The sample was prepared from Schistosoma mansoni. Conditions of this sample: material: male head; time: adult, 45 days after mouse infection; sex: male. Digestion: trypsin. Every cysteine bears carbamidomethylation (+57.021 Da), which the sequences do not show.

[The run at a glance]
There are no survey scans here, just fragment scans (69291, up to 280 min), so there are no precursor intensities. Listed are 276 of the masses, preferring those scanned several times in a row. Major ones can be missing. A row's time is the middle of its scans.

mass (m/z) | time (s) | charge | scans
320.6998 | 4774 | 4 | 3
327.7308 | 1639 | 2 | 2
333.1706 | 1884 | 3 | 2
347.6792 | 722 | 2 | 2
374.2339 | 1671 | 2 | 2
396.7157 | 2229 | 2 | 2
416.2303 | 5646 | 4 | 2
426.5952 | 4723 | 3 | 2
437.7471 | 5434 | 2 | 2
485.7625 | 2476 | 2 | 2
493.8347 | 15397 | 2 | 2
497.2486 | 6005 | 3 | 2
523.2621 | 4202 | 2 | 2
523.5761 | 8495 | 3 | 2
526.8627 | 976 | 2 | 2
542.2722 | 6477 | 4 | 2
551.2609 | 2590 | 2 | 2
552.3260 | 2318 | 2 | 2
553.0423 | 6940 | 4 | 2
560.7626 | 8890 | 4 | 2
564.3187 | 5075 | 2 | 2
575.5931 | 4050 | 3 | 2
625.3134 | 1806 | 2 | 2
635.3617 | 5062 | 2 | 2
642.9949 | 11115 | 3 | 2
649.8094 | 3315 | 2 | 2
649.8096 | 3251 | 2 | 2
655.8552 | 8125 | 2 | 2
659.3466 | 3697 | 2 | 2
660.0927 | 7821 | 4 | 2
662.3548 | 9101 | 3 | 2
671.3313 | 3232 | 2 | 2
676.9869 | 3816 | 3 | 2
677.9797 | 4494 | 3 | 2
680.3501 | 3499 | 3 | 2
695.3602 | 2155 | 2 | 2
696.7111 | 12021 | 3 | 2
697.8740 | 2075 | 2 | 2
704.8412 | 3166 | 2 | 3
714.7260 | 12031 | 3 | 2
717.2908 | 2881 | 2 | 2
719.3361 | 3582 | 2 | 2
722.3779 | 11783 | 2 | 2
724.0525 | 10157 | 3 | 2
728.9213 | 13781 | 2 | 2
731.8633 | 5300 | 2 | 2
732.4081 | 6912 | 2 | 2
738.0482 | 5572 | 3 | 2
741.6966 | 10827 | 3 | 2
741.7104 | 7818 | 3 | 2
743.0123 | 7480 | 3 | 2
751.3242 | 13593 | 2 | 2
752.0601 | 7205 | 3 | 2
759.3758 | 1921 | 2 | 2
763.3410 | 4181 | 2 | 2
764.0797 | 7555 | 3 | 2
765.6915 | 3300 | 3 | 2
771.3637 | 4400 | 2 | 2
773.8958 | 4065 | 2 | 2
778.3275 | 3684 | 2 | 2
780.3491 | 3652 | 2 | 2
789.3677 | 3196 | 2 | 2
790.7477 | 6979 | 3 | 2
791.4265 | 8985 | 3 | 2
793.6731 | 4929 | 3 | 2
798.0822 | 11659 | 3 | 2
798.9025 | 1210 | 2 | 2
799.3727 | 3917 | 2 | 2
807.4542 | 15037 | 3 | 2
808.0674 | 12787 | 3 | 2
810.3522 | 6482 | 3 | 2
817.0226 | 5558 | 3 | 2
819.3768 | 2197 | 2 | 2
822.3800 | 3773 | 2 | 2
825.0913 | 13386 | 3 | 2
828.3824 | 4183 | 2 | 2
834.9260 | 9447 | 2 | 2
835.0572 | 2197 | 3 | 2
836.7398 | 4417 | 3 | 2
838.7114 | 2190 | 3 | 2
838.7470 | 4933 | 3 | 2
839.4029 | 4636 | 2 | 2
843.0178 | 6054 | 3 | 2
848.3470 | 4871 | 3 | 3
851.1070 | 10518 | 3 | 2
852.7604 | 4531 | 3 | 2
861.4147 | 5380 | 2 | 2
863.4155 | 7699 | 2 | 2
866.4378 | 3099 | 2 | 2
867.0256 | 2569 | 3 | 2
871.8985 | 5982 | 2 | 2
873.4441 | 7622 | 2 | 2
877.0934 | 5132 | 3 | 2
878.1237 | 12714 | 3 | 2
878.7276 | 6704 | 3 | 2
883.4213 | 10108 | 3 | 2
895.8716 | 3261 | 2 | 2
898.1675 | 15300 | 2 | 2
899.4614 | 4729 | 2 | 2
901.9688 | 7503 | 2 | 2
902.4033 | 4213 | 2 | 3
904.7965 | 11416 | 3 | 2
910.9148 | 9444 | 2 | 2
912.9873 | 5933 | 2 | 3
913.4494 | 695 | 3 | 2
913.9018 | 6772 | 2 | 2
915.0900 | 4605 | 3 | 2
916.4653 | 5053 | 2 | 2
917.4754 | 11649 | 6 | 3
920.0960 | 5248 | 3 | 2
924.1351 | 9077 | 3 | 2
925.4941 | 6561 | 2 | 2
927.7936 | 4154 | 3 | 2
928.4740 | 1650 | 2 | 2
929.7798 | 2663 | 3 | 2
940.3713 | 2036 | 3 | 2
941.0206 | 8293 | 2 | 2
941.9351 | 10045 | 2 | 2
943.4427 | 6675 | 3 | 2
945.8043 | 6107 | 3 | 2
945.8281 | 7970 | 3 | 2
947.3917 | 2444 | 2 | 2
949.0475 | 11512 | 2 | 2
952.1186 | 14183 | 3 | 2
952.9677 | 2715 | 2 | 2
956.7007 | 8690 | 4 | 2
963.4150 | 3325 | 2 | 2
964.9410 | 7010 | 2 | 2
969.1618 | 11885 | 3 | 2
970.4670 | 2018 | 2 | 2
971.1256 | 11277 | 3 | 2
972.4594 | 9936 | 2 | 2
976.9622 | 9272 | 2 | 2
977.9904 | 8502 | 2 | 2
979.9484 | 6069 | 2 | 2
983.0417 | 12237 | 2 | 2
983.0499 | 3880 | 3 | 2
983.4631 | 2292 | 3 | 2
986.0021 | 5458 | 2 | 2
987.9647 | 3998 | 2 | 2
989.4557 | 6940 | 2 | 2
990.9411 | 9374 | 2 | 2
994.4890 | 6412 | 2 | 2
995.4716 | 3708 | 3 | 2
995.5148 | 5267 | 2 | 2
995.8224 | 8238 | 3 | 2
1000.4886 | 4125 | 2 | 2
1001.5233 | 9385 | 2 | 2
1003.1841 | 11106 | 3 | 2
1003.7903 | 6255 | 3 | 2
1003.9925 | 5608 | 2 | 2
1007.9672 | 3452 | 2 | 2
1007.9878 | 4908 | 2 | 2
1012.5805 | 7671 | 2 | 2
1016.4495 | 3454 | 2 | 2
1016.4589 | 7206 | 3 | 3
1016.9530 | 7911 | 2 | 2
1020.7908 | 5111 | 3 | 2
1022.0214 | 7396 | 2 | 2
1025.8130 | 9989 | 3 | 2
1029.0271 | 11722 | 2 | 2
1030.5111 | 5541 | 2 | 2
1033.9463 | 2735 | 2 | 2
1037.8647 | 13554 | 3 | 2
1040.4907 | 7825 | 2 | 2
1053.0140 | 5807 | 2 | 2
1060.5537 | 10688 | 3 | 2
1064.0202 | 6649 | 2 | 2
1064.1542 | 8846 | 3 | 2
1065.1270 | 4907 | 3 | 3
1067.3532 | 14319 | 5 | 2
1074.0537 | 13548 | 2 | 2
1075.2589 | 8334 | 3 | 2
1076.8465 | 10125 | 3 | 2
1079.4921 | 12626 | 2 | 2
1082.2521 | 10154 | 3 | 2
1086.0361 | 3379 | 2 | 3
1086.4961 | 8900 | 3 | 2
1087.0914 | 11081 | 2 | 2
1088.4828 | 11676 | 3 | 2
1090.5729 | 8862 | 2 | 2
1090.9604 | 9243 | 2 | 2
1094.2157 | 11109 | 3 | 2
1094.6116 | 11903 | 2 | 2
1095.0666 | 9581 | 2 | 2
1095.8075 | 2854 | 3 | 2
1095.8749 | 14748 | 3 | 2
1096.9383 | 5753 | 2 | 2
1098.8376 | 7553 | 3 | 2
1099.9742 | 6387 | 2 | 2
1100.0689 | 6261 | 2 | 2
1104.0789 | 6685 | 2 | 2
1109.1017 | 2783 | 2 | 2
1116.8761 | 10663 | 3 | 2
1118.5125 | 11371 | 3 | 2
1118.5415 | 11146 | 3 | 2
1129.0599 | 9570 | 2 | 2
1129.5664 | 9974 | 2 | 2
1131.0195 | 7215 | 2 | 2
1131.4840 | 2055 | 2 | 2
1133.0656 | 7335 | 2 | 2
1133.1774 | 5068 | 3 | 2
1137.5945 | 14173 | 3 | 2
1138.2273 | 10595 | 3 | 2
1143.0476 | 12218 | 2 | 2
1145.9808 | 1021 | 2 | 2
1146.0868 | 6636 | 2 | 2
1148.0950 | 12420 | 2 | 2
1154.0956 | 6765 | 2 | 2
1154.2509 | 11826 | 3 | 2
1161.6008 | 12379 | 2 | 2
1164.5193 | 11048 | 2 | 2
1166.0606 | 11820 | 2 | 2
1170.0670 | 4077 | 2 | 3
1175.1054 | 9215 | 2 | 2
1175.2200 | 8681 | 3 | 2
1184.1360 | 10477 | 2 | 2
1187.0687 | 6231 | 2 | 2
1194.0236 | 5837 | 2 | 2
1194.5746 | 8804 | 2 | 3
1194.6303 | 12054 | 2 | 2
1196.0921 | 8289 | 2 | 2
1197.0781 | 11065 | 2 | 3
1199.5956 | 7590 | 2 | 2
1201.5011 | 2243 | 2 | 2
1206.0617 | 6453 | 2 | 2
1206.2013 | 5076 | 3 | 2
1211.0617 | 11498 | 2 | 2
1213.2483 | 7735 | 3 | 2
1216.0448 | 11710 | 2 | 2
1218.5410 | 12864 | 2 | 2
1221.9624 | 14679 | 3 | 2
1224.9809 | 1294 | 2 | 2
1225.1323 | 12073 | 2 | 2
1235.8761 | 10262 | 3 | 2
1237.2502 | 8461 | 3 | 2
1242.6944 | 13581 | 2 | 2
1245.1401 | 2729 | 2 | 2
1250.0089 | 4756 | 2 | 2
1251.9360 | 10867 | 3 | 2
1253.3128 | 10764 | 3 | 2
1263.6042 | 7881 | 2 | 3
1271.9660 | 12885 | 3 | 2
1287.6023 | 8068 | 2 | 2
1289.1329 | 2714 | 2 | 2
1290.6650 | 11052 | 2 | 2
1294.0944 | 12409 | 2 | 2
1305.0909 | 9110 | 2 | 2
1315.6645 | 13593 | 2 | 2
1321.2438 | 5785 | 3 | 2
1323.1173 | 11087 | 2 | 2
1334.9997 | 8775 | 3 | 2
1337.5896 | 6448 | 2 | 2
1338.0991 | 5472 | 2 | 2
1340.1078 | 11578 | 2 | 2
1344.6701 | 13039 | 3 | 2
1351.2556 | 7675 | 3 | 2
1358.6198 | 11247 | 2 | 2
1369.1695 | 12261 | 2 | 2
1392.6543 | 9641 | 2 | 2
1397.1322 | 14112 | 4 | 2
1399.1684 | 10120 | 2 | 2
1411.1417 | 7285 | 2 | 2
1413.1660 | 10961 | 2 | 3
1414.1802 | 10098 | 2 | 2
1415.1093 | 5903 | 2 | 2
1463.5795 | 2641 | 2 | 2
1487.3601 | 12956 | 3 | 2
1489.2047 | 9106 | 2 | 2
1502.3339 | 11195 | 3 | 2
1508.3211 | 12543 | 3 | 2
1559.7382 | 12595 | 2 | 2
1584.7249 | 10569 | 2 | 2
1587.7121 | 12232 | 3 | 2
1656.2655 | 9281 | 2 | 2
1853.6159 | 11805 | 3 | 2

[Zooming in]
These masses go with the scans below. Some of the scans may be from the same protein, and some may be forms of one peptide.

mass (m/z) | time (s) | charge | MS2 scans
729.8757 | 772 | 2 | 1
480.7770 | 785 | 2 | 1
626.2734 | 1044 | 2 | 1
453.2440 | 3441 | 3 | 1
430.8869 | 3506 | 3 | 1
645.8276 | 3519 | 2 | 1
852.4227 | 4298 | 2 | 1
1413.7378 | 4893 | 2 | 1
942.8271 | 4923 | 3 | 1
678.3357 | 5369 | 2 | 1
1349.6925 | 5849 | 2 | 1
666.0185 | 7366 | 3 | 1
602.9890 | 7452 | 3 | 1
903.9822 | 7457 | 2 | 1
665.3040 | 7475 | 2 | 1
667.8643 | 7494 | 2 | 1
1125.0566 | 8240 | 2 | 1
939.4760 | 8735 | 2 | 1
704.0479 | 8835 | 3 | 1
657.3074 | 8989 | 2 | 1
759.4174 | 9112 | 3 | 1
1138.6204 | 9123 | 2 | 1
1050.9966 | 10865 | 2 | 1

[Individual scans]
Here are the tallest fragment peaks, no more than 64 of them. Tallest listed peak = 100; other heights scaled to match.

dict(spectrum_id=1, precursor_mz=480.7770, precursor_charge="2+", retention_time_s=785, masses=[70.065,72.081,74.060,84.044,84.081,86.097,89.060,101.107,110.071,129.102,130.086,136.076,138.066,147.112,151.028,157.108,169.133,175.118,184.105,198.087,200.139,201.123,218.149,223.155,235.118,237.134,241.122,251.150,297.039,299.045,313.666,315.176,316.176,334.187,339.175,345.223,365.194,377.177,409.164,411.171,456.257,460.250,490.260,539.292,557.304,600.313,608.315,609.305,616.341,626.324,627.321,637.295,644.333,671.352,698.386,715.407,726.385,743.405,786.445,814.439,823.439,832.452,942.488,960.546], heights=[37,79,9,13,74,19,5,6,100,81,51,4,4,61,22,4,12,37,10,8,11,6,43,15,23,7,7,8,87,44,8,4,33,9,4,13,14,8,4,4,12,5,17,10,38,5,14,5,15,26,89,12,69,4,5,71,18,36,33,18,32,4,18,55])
Interpretation: RAVETSVAK (99%)
Marked peaks:
y1-H2O: 129.102
V immonium: 72.081
K-NH3 immonium: 84.081
a7: 715.407
b6: 644.333
y1: 147.112
parent: 960.546
y1-NH3: 130.086
y2: 218.149
b5: 557.304
b7: 743.405
a8: 786.445
b6-H2O: 626.324
b7-NH3: 726.385
b8: 814.439
a6: 616.341
E-H2O immonium: 84.044
b4: 456.257
y2-H2O: 200.139
b5-H2O: 539.292
T immonium: 74.060
b6-H2O^2: 313.666
y2-NH3: 201.123
K immonium: 101.107
Likely co-fragmented peptide: HPVHISDR, 2+, precursor 480.75. Ions: y1 175.118, b2 235.118, b3 334.187, y3 377.177, y4 490.260, y5 627.321, y7 823.439

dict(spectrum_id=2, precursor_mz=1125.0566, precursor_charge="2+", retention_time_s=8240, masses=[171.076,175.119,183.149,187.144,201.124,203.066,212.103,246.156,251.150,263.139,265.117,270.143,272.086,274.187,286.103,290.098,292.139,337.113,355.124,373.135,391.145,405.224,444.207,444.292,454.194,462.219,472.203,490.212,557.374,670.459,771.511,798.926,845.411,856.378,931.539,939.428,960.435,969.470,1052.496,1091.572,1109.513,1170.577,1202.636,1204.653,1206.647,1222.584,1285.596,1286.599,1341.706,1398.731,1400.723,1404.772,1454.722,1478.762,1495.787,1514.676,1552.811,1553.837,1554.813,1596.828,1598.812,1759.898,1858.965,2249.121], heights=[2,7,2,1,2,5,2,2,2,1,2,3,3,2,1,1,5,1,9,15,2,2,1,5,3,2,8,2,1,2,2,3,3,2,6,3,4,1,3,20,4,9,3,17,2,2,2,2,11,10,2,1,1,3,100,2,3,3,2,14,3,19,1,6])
Interpretation: SDSTVYTPGHLCCTLIGIVR (99%)
Marked peaks:
y13: 1495.787
y9: 1091.572
y15: 1759.898
y10: 1204.653
b4-H2O: 373.135
y14: 1596.828
y11: 1341.706
y12: 1398.731
b5-H2O: 472.203
y1: 175.119
y8: 931.539
y4: 444.292
PGH internal: 292.139
b2: 203.066
b3-H2O: 272.086
y14^2: 798.926
y13-NH3: 1478.762
b4: 391.145
b5: 490.212
y6: 670.459
y7: 771.511
YT internal: 265.117
TV internal: 201.124
a5: 462.219
HL internal: 251.150
y2: 274.187
PGHL internal: 405.224
y5: 557.374
b3: 290.098
y16: 1858.965
VY internal: 263.139

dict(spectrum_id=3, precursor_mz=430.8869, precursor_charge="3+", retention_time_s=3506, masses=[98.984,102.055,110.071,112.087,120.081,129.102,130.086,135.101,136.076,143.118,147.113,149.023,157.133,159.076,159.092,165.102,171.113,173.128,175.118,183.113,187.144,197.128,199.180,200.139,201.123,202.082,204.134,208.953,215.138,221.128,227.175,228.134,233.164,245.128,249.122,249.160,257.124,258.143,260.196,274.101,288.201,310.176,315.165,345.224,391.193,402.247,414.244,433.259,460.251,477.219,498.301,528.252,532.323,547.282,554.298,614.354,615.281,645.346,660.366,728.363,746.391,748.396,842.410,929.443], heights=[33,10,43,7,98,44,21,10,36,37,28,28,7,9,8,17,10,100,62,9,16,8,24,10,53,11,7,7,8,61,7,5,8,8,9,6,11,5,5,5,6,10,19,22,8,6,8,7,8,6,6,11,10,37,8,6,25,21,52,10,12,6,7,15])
Interpretation: TFLSNLSHTDR (99%)
Marked peaks:
F immonium: 120.081
y1: 175.118
a2: 221.128
H immonium: 110.071
y5: 615.281
LSN internal: 315.165
y8: 929.443
y4: 528.252
y6: 728.363
b2: 249.122
y3: 391.193
y7: 842.410
R-NH3 immonium: 112.087

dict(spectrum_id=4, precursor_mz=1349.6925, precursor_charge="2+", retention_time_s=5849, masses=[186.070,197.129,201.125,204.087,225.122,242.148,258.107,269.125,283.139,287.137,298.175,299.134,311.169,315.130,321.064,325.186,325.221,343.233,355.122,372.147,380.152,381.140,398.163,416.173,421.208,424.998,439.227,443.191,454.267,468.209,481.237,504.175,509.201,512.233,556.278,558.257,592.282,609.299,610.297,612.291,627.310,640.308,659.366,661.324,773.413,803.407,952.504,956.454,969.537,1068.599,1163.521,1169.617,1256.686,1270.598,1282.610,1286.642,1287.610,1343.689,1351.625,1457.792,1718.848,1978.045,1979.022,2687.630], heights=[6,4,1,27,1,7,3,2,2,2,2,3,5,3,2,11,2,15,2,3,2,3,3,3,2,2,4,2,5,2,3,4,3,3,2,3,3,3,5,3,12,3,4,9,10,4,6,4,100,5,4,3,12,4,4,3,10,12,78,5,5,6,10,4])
Interpretation: IQENATPVQNM[+15.9949]LSSTVPVNSTQPVK (90%)
Marked peaks:
y9: 969.537
y3: 343.233
PVNSTQ internal: 627.310
y12: 1256.686
PVQ internal: 325.186
y7: 773.413
b2: 242.148
y9-NH3: 952.504
y19-CH4SO: 1978.045
y10: 1068.599
PVN internal: 311.169
y4-NH3: 454.267
PVQN internal: 439.227
y6: 659.366
ENA internal: 315.130
ENAT internal: 416.173
b5: 556.278
QENA internal: 443.191
y3-H2O: 325.221
b4-NH3: 468.209
TPV internal: 298.175
b2-NH3: 225.122

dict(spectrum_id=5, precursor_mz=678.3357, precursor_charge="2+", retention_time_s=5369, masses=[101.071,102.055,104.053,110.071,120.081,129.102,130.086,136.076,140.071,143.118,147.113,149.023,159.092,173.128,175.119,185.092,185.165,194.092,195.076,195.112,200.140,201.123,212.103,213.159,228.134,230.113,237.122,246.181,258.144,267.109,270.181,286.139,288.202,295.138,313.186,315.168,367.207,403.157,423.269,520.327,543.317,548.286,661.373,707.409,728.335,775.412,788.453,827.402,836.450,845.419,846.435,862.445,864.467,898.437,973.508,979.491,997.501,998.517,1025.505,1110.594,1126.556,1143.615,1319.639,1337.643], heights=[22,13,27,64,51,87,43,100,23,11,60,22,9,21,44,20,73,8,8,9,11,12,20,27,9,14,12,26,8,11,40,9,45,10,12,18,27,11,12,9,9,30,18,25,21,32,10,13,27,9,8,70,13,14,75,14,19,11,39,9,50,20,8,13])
Interpretation: QTTYSNIMELR (99%)
Marked peaks:
Y immonium: 136.076
y7: 862.445
y9: 1126.556
y2: 288.202
y1: 175.119
y8: 1025.505
y6: 775.412
y4: 548.286
M immonium: 104.053
a1: 101.071
b2-H2O: 212.103
SNI internal: 315.168
y5: 661.373
b2: 230.113
E immonium: 102.055
y7-NH3: 845.419
Likely co-fragmented peptide: VIGIHEGFSGLVK, 2+, precursor 678.39. Ions: y1 147.113, b2 213.159, y2 246.181, b3 270.181, b5 520.327, y7 707.409, y8 836.450, y9 973.508, b11 1110.594, y11 1143.615

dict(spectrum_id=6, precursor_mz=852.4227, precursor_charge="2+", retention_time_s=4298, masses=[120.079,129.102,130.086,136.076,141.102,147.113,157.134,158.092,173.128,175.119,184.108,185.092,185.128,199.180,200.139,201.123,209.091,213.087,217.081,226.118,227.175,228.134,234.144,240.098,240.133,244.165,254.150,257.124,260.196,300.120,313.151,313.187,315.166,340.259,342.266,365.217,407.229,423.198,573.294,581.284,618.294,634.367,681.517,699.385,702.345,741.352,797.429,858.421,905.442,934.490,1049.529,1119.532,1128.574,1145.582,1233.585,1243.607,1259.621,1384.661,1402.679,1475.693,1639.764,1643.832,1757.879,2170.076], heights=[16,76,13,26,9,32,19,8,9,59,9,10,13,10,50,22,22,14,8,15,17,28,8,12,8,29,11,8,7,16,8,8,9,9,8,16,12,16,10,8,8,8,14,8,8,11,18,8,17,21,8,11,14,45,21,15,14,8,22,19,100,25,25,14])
Interpretation: NISENPNHYNFVVR as its M+1 isotope (99%)
Marked peaks:
y1: 175.119
a2: 200.139
y9: 1145.582
b2: 228.134
Y immonium: 136.076
y7: 934.490
y12: 1475.693
y6: 797.429
F immonium: 120.079
y10: 1259.621
y9^2: 573.294
b3: 315.166
y5: 634.367
y1-NH3: 158.092

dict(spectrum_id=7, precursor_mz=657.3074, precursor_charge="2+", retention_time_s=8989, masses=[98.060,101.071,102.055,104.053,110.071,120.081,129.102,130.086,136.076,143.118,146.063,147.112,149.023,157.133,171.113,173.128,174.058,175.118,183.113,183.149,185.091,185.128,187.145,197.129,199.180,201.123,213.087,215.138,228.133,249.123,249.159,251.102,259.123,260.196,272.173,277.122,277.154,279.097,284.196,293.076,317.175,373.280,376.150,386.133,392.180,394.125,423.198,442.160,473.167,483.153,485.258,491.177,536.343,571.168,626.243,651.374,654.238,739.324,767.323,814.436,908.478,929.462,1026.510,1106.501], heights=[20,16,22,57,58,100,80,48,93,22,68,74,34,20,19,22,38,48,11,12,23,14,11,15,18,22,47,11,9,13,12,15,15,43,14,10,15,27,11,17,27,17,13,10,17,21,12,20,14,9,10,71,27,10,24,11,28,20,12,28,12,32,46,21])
Interpretation: [+42.0106]-MNPDYDYLLK (99%)
Marked peaks:
Y immonium: 136.076
y1-H2O: 129.102
y1: 147.112
PDYD internal: 491.177
a1: 146.063
M immonium: 104.053
y1-NH3: 130.086
y8: 1026.510
y2: 260.196
b1: 174.058
y7: 929.462
y6: 814.436
PDYDY internal: 654.238
y4: 536.343
DYD internal: 394.125
YDY internal: 442.160
DYL internal: 392.180
y3: 373.280
PDY internal: 376.150
PDYDYL internal: 767.323
y5: 651.374
b4-NH3: 483.153

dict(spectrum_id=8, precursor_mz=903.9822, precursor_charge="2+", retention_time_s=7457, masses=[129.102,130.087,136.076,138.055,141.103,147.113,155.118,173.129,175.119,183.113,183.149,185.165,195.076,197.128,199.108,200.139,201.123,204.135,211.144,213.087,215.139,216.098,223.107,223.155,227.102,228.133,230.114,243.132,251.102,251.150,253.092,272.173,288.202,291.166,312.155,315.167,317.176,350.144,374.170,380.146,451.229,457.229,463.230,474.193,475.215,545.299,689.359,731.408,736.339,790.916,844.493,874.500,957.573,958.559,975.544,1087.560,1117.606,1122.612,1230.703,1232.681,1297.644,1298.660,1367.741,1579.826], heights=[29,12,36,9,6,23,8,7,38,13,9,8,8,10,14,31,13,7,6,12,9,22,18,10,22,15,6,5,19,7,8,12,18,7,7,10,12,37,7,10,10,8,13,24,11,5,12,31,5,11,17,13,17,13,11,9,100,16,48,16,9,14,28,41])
Interpretation: NIPDHICLLSVQEIR (99%)
Marked peaks:
y9: 1117.606
y10: 1230.703
y13: 1579.826
y1: 175.119
PDH internal: 350.144
a2: 200.139
y6: 731.408
y11: 1367.741
y2: 288.202
y7: 844.493
y8: 957.573
b2: 228.133
IPDH internal: 463.230
SVQ internal: 315.167
y4: 545.299
PDHICL internal: 736.339

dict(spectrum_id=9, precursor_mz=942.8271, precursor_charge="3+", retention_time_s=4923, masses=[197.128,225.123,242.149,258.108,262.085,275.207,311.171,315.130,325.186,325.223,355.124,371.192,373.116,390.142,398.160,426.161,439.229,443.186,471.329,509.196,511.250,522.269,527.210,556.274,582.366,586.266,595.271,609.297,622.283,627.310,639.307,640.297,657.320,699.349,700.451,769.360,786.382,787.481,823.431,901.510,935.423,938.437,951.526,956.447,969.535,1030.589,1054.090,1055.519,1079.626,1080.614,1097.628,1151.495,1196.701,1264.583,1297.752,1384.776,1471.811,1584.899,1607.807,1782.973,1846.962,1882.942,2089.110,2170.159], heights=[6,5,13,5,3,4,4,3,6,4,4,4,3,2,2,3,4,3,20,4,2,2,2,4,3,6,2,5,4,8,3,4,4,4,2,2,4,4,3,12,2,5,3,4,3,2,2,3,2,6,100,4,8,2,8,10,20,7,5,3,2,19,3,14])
Compared with scan 4, the neutral mass is about 128.09 Da heavier. The peaks in common include scan 4's b2 and b5. Shifted by that mass: that scan's y3 to 471.329 (y4 here), y7 to 901.510 (y8 here), y9 to 1097.628 (y10 here), y10 to 1196.701 (y11 here), y12 to 1384.776 (y13 here).
Interpretation: IQENATPVQNM[+15.9949]LSSTVPVNSTQPVKK (99%)
Marked peaks:
y10: 1097.628
y4: 471.329
y14: 1471.811
y20: 2170.159
b2: 242.149
y8: 901.510
y13: 1384.776
PVNSTQ internal: 627.310
y11: 1196.701
y12: 1297.752
y15: 1584.899
PV internal: 197.128
PVQ internal: 325.186
PVQNM[+15.9949] internal: 586.266
y10-NH3: 1080.614
QE internal: 258.108
b2-NH3: 225.123
b6: 657.320
PVN internal: 311.171
b5: 556.274
PVK internal: 325.223
y2: 275.207
b6-NH3: 640.297
PVQNM[+15.9949]L internal: 699.349
b3: 371.192
PVQN internal: 439.229
b6-H2O: 639.307
QENA internal: 443.186
y5-NH3: 582.366
ENA internal: 315.130
NM[+15.9949] internal: 262.085
y10-H2O: 1079.626
QNM[+15.9949] internal: 390.142

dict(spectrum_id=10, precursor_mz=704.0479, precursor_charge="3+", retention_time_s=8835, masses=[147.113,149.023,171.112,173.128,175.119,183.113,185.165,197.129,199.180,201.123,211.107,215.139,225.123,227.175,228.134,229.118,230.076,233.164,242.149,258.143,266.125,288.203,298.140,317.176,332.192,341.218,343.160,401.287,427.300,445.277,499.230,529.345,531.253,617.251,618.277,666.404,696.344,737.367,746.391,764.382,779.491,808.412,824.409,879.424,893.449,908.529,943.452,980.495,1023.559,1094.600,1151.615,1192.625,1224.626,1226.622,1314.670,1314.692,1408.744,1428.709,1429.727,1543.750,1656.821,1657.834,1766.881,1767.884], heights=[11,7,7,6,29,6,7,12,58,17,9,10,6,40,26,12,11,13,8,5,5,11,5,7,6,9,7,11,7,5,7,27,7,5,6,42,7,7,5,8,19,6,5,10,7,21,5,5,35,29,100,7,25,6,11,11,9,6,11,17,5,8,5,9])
Interpretation: IIVQLDNYGADELHQIIR (99%)
Marked peaks:
y10: 1151.615
a2: 199.180
y5: 666.404
b2: 227.175
y8: 1023.559
y9: 1094.600
y1: 175.119
y4: 529.345
VQ internal: 228.134
y7: 908.529
y6: 779.491
LD-CO internal: 201.123
y13: 1543.750
LD internal: 229.118
y3: 401.287
y11: 1314.670
DN internal: 230.076
y2: 288.203
IVQ internal: 341.218
y15-H2O 13C: 1767.884
y14 13C: 1657.834
QL internal: 242.149
LDN internal: 343.160
HQ internal: 266.125
y15-H2O: 1766.881
y14: 1656.821

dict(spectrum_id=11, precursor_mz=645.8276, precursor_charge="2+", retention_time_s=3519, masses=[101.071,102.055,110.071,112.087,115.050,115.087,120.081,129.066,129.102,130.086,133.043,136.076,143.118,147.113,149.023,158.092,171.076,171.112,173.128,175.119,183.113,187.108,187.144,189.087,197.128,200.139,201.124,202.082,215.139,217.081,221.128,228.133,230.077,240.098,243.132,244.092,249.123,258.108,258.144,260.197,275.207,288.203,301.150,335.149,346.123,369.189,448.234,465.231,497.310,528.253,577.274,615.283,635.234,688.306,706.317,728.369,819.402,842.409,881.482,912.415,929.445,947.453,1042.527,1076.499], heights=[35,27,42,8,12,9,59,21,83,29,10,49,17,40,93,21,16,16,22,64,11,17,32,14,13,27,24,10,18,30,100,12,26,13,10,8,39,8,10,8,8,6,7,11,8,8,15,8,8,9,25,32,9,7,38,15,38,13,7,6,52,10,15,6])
Same neutral mass as scan 3, at another charge and at about the same time. Recurring here: scan 3's b2, y1, y4, y5, y6, y7 and y8.
Interpretation: TFLSNLSHTDR (99%)
Marked peaks:
a2: 221.128
y1: 175.119
F immonium: 120.081
y8: 929.445
H immonium: 110.071
b2: 249.123
y5: 615.283
y1-NH3: 158.092
y9: 1042.527
y6: 728.369
y7: 842.409
y4: 528.253
R-NH3 immonium: 112.087
y8^2: 465.231
y8-NH3: 912.415

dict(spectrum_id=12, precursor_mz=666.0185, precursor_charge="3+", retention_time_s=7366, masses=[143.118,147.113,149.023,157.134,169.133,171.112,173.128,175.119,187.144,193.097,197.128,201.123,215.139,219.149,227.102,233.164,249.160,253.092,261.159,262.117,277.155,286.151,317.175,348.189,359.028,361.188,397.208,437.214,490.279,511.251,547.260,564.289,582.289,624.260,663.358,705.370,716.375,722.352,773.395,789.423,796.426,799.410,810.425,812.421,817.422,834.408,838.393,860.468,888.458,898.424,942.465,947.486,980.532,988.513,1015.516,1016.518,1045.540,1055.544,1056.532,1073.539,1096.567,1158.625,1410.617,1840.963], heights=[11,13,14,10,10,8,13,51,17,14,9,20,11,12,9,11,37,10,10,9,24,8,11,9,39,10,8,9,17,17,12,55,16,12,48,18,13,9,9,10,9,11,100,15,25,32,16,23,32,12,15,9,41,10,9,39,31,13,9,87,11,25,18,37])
Interpretation: GYLRPETAQGIFVNFQR (99%)
Marked peaks:
y6: 810.425
b10: 1073.539
y4: 564.289
y1: 175.119
y5: 663.358
y8: 980.532
b9: 1016.518
YL-CO internal: 249.160
b8: 888.458
a10: 1045.540
b7: 817.422
YL internal: 277.155
a8: 860.468
y12^2: 705.370
b4: 490.279
a2: 193.097
b6: 716.375
y4-NH3: 547.260
GI-CO internal: 143.118
IF-CO internal: 233.164
b7-H2O: 799.410
FVN internal: 361.188
a7: 789.423
IF internal: 261.159
PE internal: 227.102
NF internal: 262.117
y2-NH3: 286.151
y6-NH3^2: 397.208
GI internal: 171.112

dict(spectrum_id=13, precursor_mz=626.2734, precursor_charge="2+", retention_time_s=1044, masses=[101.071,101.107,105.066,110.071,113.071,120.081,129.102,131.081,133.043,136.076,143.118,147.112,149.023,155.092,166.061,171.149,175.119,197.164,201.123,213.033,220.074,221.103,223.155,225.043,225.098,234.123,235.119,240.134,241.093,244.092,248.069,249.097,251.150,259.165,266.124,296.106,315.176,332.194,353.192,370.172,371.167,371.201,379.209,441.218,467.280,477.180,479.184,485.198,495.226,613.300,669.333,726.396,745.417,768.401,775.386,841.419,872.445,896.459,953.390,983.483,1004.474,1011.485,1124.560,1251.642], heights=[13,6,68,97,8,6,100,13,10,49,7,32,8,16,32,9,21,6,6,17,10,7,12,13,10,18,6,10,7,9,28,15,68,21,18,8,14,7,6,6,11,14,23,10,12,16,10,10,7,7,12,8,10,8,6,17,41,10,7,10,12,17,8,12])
Interpretation: SCYDLNQHSK (99%)
Marked peaks:
y1-H2O: 129.102
H immonium: 110.071
Y immonium: 136.076
y1: 147.112
b2: 248.069
y7: 841.419
y3: 371.201
Q immonium: 101.071
y8: 1004.474
a2: 220.074
C(cam) immonium: 133.043
y6: 726.396
y5: 613.300
K immonium: 101.107
y3-H2O: 353.192
Likely co-fragmented peptide: KIDQVVEHER, 2+, precursor 626.84. Ions: y1 175.119, y3 441.218, y5 669.333, y6 768.401, y7 896.459, y8 1011.485, y9 1124.560

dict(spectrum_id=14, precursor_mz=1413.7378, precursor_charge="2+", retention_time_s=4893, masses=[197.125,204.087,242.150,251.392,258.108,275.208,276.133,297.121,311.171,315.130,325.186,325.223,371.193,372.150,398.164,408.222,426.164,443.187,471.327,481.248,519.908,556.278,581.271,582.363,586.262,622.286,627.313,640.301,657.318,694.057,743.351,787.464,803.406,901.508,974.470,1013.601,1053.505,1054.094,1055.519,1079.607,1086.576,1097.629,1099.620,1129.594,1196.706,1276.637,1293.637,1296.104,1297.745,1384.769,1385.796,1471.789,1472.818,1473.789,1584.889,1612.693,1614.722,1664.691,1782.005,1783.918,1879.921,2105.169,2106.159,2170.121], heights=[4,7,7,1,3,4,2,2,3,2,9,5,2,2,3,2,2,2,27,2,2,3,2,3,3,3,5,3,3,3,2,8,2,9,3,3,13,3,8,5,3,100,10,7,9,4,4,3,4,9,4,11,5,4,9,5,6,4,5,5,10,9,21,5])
Same neutral mass as scan 9, at another charge. Shared peaks include scan 9's y8, y10, y11, y12, y13, y14, y15 and y20.
Interpretation: IQENATPVQNM[+15.9949]LSSTVPVNSTQPVKK (99%)
Marked peaks:
y10: 1097.629
y4: 471.327
y20-CH4SO: 2106.159
y14: 1471.789
y8: 901.508
y15: 1584.889
y13: 1384.769
y11: 1196.706
PVQ internal: 325.186
y7: 787.464
b2: 242.150
PVNSTQ internal: 627.313
PVK internal: 325.223
y20: 2170.121
y10-H2O: 1079.607
y12: 1297.745
y2: 275.208
PVN internal: 311.171
b6-NH3: 640.301
b5: 556.278
PVQNM[+15.9949] internal: 586.262
y5-NH3: 582.363
QE internal: 258.108
b6: 657.318
ENA-H2O internal: 297.121
QEN internal: 372.150
b3: 371.193
ENA internal: 315.130
QENA internal: 443.187

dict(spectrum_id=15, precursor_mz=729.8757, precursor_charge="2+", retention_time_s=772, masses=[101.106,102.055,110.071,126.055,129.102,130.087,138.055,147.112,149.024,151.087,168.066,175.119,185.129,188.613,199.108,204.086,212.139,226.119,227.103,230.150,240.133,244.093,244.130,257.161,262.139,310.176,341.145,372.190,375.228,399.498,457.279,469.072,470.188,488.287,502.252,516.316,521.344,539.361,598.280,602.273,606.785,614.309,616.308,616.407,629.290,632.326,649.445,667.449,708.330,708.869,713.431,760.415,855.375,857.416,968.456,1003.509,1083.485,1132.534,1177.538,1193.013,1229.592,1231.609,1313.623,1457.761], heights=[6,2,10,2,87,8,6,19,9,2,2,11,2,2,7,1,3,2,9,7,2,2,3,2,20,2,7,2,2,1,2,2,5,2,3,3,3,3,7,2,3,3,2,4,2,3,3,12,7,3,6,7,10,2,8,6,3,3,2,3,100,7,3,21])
Interpretation: KTPENEKQEIDK (99%)
Marked peaks:
y10: 1229.592
y1-H2O: 129.102
y2: 262.139
y1: 147.112
PE internal: 227.103
y1-NH3: 130.087
PEN internal: 341.145
TP internal: 199.108
PENEK internal: 598.280
y6: 760.415
b2: 230.150
a1: 101.106
y8: 1003.509
PENE internal: 470.188
b2-H2O: 212.139
y5: 632.326
y8^2: 502.252
y11-NH3: 1313.623
y5-H2O: 614.309
y9: 1132.534
y2-H2O: 244.130
y10-NH3^2: 606.785
y3: 375.228
b3-NH3: 310.176
KQ internal: 257.161
EN internal: 244.093
E immonium: 102.055
NEK internal: 372.190

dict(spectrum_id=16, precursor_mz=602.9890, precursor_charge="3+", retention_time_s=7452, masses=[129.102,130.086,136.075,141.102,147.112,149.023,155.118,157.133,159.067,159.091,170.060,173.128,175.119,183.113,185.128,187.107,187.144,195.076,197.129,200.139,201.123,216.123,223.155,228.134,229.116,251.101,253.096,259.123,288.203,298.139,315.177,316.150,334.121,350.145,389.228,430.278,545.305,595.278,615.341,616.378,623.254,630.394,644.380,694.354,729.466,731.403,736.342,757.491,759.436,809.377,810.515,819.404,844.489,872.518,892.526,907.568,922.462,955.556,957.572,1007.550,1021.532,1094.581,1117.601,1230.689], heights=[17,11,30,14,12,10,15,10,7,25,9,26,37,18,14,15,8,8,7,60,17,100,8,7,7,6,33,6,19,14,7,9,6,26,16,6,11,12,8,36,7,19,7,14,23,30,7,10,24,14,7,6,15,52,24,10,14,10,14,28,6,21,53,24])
The same neutral mass as scan 8, in a different charge state and at about the same time. Recurring here: scan 8's y1, y2, y4, y6, y7, y8, y9 and y10.
Interpretation: NIPDHICLLSVQEIR (99%)
Marked peaks:
a2: 200.139
y9: 1117.601
y1: 175.119
y6: 731.403
PDH internal: 350.145
y10: 1230.689
y2: 288.203
y7: 844.489
y8: 957.572
y4: 545.305
b2: 228.134
PDHICL internal: 736.342

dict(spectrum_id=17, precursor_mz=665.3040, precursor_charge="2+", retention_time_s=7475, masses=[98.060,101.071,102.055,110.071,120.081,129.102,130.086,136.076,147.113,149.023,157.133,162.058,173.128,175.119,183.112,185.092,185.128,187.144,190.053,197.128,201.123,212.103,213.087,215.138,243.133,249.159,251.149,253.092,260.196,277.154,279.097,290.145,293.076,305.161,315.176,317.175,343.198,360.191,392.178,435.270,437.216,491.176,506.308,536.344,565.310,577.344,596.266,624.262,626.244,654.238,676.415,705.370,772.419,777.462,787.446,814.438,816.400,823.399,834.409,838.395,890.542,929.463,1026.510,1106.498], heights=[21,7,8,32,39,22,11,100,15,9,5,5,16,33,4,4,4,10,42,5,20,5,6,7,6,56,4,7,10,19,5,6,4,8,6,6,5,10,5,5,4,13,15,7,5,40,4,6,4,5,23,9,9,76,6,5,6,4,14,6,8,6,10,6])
Against scan 7, the neutral mass is about 15.99 Da heavier. Recurring here: that scan's y1, y2, y4, y6, y7 and y8. Shifted by that mass: scan 7's b1 to 190.053.
Interpretation: [+42.0106]-M[+15.9949]NPDYDYLLK (99%)
Marked peaks:
Y immonium: 136.076
b1: 190.053
y1-H2O: 129.102
y1: 147.113
PDYD internal: 491.176
y1-NH3: 130.086
y8: 1026.510
y2: 260.196
y4: 536.344
y7: 929.463
a1: 162.058
y6: 814.438
PDYDY internal: 654.238

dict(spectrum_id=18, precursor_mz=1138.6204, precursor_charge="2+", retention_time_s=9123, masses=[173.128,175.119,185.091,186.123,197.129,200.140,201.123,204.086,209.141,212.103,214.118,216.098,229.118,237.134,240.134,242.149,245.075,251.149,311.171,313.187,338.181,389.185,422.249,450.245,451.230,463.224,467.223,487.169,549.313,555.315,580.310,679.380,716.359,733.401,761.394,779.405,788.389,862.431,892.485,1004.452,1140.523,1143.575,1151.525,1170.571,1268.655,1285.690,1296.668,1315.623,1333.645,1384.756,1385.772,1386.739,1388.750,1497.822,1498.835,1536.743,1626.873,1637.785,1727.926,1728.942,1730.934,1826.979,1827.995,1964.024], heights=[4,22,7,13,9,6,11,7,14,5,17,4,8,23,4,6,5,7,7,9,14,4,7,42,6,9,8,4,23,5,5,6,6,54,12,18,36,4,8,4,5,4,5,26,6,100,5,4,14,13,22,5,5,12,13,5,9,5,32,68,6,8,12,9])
Interpretation: NVVHVTEIVPNVIEPSFGIGR (99%)
Marked peaks:
y12: 1285.690
y7: 733.401
b4: 450.245
b16: 1727.926
b5: 549.313
VH internal: 237.134
y1: 175.119
b7: 779.405
b2: 214.118
VH-CO internal: 209.141
HVT internal: 338.181
y13: 1384.756
a2: 186.123
y14 13C: 1498.835
b7-H2O: 761.394
y17 13C: 1827.995
y14: 1497.822
VT internal: 201.123
b3: 313.187
VP internal: 197.129
y15: 1626.873
y17: 1826.979
b8: 892.485
HVTE internal: 467.223
a4: 422.249
VPN internal: 311.171
PS internal: 185.091
y7-NH3: 716.359
y12-NH3: 1268.655
PN internal: 212.103
VT-CO internal: 173.128
y8: 862.431

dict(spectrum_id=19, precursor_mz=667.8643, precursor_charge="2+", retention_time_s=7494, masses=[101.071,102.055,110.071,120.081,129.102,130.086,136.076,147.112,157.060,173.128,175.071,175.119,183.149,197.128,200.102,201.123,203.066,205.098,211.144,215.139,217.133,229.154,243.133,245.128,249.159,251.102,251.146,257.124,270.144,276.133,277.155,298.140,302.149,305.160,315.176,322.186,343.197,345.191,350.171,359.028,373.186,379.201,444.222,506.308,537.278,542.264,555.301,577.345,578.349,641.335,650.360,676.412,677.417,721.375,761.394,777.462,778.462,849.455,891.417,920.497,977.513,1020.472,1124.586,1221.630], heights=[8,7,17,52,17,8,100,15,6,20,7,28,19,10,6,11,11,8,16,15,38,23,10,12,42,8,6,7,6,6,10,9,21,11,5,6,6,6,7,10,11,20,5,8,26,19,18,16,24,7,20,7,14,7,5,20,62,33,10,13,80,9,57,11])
Interpretation: LPFGAAQIGSAFR (99%)
Marked peaks:
y10: 977.513
y11: 1124.586
F immonium: 120.081
y8: 849.455
y1: 175.119
y5: 537.278
PFG internal: 302.149
y6: 650.360
a2: 183.149
b2: 211.144
y9: 920.497
y12: 1221.630
y2-NH3: 305.160
PFGA internal: 373.186
Q immonium: 101.071
GAA internal: 200.102
FGA internal: 276.133
y2: 322.186
PFGAA internal: 444.222
y7-NH3: 761.394

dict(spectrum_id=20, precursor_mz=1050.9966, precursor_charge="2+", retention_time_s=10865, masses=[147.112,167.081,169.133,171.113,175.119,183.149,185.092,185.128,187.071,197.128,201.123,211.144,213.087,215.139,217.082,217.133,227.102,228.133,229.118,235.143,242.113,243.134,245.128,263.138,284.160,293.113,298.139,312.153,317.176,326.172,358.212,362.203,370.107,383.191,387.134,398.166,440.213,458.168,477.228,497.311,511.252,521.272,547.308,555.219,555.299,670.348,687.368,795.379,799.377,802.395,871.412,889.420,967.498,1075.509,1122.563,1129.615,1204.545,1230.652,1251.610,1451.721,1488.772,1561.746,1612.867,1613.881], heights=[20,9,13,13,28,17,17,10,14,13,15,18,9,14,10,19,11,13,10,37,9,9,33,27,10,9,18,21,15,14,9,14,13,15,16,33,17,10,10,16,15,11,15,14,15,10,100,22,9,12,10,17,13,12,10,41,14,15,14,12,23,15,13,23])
Interpretation: VYYNPFIEWSDPLDNTK (99%)
Marked peaks:
y6: 687.368
a2: 235.143
b2-H2O: 245.128
b2: 263.138
y1: 147.112
y8: 889.420
PLDN internal: 440.213
y13: 1561.746
y3: 362.203
y10: 1204.545
DPL internal: 326.172
y9: 1075.509
y7: 802.395
y8-H2O: 871.412
y4: 477.228
y6-NH3: 670.348
PFI internal: 358.212

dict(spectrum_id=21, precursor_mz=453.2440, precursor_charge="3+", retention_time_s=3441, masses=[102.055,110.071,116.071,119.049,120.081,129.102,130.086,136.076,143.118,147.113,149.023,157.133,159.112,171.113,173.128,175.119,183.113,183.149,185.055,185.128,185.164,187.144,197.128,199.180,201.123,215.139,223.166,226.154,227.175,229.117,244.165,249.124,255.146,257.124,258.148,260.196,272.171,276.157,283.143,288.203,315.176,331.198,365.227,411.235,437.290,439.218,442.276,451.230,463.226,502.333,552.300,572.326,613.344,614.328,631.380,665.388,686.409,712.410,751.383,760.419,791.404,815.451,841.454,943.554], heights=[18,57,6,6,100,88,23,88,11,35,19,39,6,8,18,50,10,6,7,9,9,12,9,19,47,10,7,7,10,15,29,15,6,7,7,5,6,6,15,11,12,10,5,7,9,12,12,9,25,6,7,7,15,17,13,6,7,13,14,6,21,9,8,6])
Interpretation: ALDDKEIELSPK (90%)
Marked peaks:
y1-H2O: 129.102
a2: 157.133
y1: 147.113
y2: 244.165
y1-NH3: 130.086
E immonium: 102.055
y3: 331.198
b2: 185.128
y7: 815.451
y6: 686.409
y2-H2O: 226.154
y8: 943.554

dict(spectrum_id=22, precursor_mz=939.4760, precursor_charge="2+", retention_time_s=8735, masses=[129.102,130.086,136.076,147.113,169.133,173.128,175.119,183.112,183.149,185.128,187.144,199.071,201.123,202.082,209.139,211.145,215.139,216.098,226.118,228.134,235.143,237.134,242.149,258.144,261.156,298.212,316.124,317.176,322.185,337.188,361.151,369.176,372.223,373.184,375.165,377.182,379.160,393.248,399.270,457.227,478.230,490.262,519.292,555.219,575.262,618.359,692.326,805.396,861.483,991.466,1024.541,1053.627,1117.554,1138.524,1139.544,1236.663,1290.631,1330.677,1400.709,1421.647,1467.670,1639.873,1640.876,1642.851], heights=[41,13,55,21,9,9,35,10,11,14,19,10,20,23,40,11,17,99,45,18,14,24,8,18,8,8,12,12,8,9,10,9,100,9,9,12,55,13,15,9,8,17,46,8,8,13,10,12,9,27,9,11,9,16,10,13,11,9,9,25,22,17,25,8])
Interpretation: TNYVASFAYGSVVFPQK (99%)
Marked peaks:
y3: 372.223
b2: 216.098
Y immonium: 136.076
b3: 379.160
y4: 519.292
y1-H2O: 129.102
y1: 147.113
y2-NH3: 258.144
y1-NH3: 130.086
y5: 618.359
NYV internal: 377.182
b2-NH3: 199.071
b3-H2O: 361.151
y9: 1024.541
y8: 861.483
y13: 1400.709
FPQ internal: 373.184
b4: 478.230

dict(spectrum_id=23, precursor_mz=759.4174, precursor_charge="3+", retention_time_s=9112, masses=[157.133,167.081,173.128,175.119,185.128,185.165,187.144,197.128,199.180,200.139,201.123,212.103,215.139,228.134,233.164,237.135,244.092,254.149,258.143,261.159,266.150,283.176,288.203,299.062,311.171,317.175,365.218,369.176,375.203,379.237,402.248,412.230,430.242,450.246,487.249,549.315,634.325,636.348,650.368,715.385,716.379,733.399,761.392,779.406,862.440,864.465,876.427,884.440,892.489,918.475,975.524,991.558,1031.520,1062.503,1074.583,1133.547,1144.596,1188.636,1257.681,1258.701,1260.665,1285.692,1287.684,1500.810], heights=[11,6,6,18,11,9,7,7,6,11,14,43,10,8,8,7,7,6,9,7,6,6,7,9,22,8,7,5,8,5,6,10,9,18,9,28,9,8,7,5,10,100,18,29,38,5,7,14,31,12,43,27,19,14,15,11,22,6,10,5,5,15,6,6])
Same neutral mass as scan 18, at another charge and at about the same time. The peaks in common include scan 18's b4, b5, b7, b8, y1, y7, y8 and y12.
Interpretation: NVVHVTEIVPNVIEPSFGIGR (99%)
Marked peaks:
y7: 733.399
PN internal: 212.103
y9: 975.524
y8: 862.440
b8: 892.489
b7: 779.406
b5: 549.315
b9: 991.558
VPN internal: 311.171
y1: 175.119
b4: 450.246
b7-H2O: 761.392
y10: 1074.583
y12: 1285.692
VT internal: 201.123
y7-NH3: 716.379
GIG internal: 228.134
FGIG internal: 375.203
y6: 636.348
b6-NH3^2: 317.175
VP internal: 197.128
VH internal: 237.135
b6: 650.368
y4: 402.248
VT-CO internal: 173.128
y11: 1188.636
y7-H2O: 715.385
b16^2: 864.465

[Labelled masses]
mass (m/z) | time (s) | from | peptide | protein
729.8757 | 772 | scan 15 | KTPENEKQEIDK | Glycine--tRNA ligase (A0A3Q0KEV1)
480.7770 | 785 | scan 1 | RAVETSVAK | Putative rab15, 13, 10, 1, 35, 5, and (A0A3Q0KV72)
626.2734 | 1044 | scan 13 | SCYDLNQHSK | Glycine--tRNA ligase (A0A3Q0KEV1)
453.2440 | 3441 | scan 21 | ALDDKEIELSPK | Glycine--tRNA ligase (A0A3Q0KEV1)
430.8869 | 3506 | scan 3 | TFLSNLSHTDR | Phosphatidate cytidylyltransferase, mitochondrial (G4V8Y8)
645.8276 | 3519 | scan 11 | TFLSNLSHTDR | Phosphatidate cytidylyltransferase, mitochondrial (G4V8Y8)
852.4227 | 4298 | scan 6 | NISENPNHYNFVVR as its M+1 isotope | Phosphatidate cytidylyltransferase, mitochondrial (G4V8Y8)
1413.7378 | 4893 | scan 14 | IQENATPVQNM[+15.9949]LSSTVPVNSTQPVKK | Putative rab15, 13, 10, 1, 35, 5, and (A0A3Q0KV72)
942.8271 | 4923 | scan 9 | IQENATPVQNM[+15.9949]LSSTVPVNSTQPVKK | Putative rab15, 13, 10, 1, 35, 5, and (A0A3Q0KV72)
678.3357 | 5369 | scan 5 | QTTYSNIMELR | ATP-dependent 6-phosphofructokinase (G4VKA6)
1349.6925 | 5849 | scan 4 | IQENATPVQNM[+15.9949]LSSTVPVNSTQPVK | Putative rab15, 13, 10, 1, 35, 5, and (A0A3Q0KV72)
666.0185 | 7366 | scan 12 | GYLRPETAQGIFVNFQR | Glycine--tRNA ligase (A0A3Q0KEV1)
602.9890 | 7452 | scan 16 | NIPDHICLLSVQEIR | Phosphatidate cytidylyltransferase, mitochondrial (G4V8Y8)
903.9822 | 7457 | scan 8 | NIPDHICLLSVQEIR | Phosphatidate cytidylyltransferase, mitochondrial (G4V8Y8)
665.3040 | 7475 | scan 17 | [+42.0106]-M[+15.9949]NPDYDYLLK | Putative rab15, 13, 10, 1, 35, 5, and (A0A3Q0KV72)
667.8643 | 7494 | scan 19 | LPFGAAQIGSAFR | Glycine--tRNA ligase (A0A3Q0KEV1)
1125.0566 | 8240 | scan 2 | SDSTVYTPGHLCCTLIGIVR | ATP-dependent 6-phosphofructokinase (G4VKA6)
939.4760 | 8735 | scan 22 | TNYVASFAYGSVVFPQK | Phosphatidate cytidylyltransferase, mitochondrial (G4V8Y8)
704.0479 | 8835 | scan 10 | IIVQLDNYGADELHQIIR | Glycine--tRNA ligase (A0A3Q0KEV1)
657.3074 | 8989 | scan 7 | [+42.0106]-MNPDYDYLLK | Putative rab15, 13, 10, 1, 35, 5, and (A0A3Q0KV72)
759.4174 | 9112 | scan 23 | NVVHVTEIVPNVIEPSFGIGR | Glycine--tRNA ligase (A0A3Q0KEV1)
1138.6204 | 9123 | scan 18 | NVVHVTEIVPNVIEPSFGIGR | Glycine--tRNA ligase (A0A3Q0KEV1)
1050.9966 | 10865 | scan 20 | VYYNPFIEWSDPLDNTK | Phosphatidate cytidylyltransferase, mitochondrial (G4V8Y8)

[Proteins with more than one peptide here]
- Scans 1, 4, 7, 9, 14 and 17: 4 peptides of Putative rab15, 13, 10, 1, 35, 5, and (A0A3Q0KV72). These scans cover residues 1-10, 129-137 and 169-194 of its 199 residues.
- Scans 2 and 5: 2 peptides of ATP-dependent 6-phosphofructokinase (G4VKA6). These scans cover residues 718-737 and 739-749 of its 793 residues.
- Scans 3, 6, 8, 11, 16, 20 and 22: 5 peptides of Phosphatidate cytidylyltransferase, mitochondrial (G4V8Y8). These scans cover residues 22-38, 63-76, 99-115, 285-299 and 308-318 of its 371 residues.
- Scans 10, 12, 13, 15, 18, 19, 21 and 23: 7 peptides of Glycine--tRNA ligase (A0A3Q0KEV1). These scans cover residues 47-58, 173-202, 237-253, 262-274, 408-417 and 506-526 of its 1278 residues.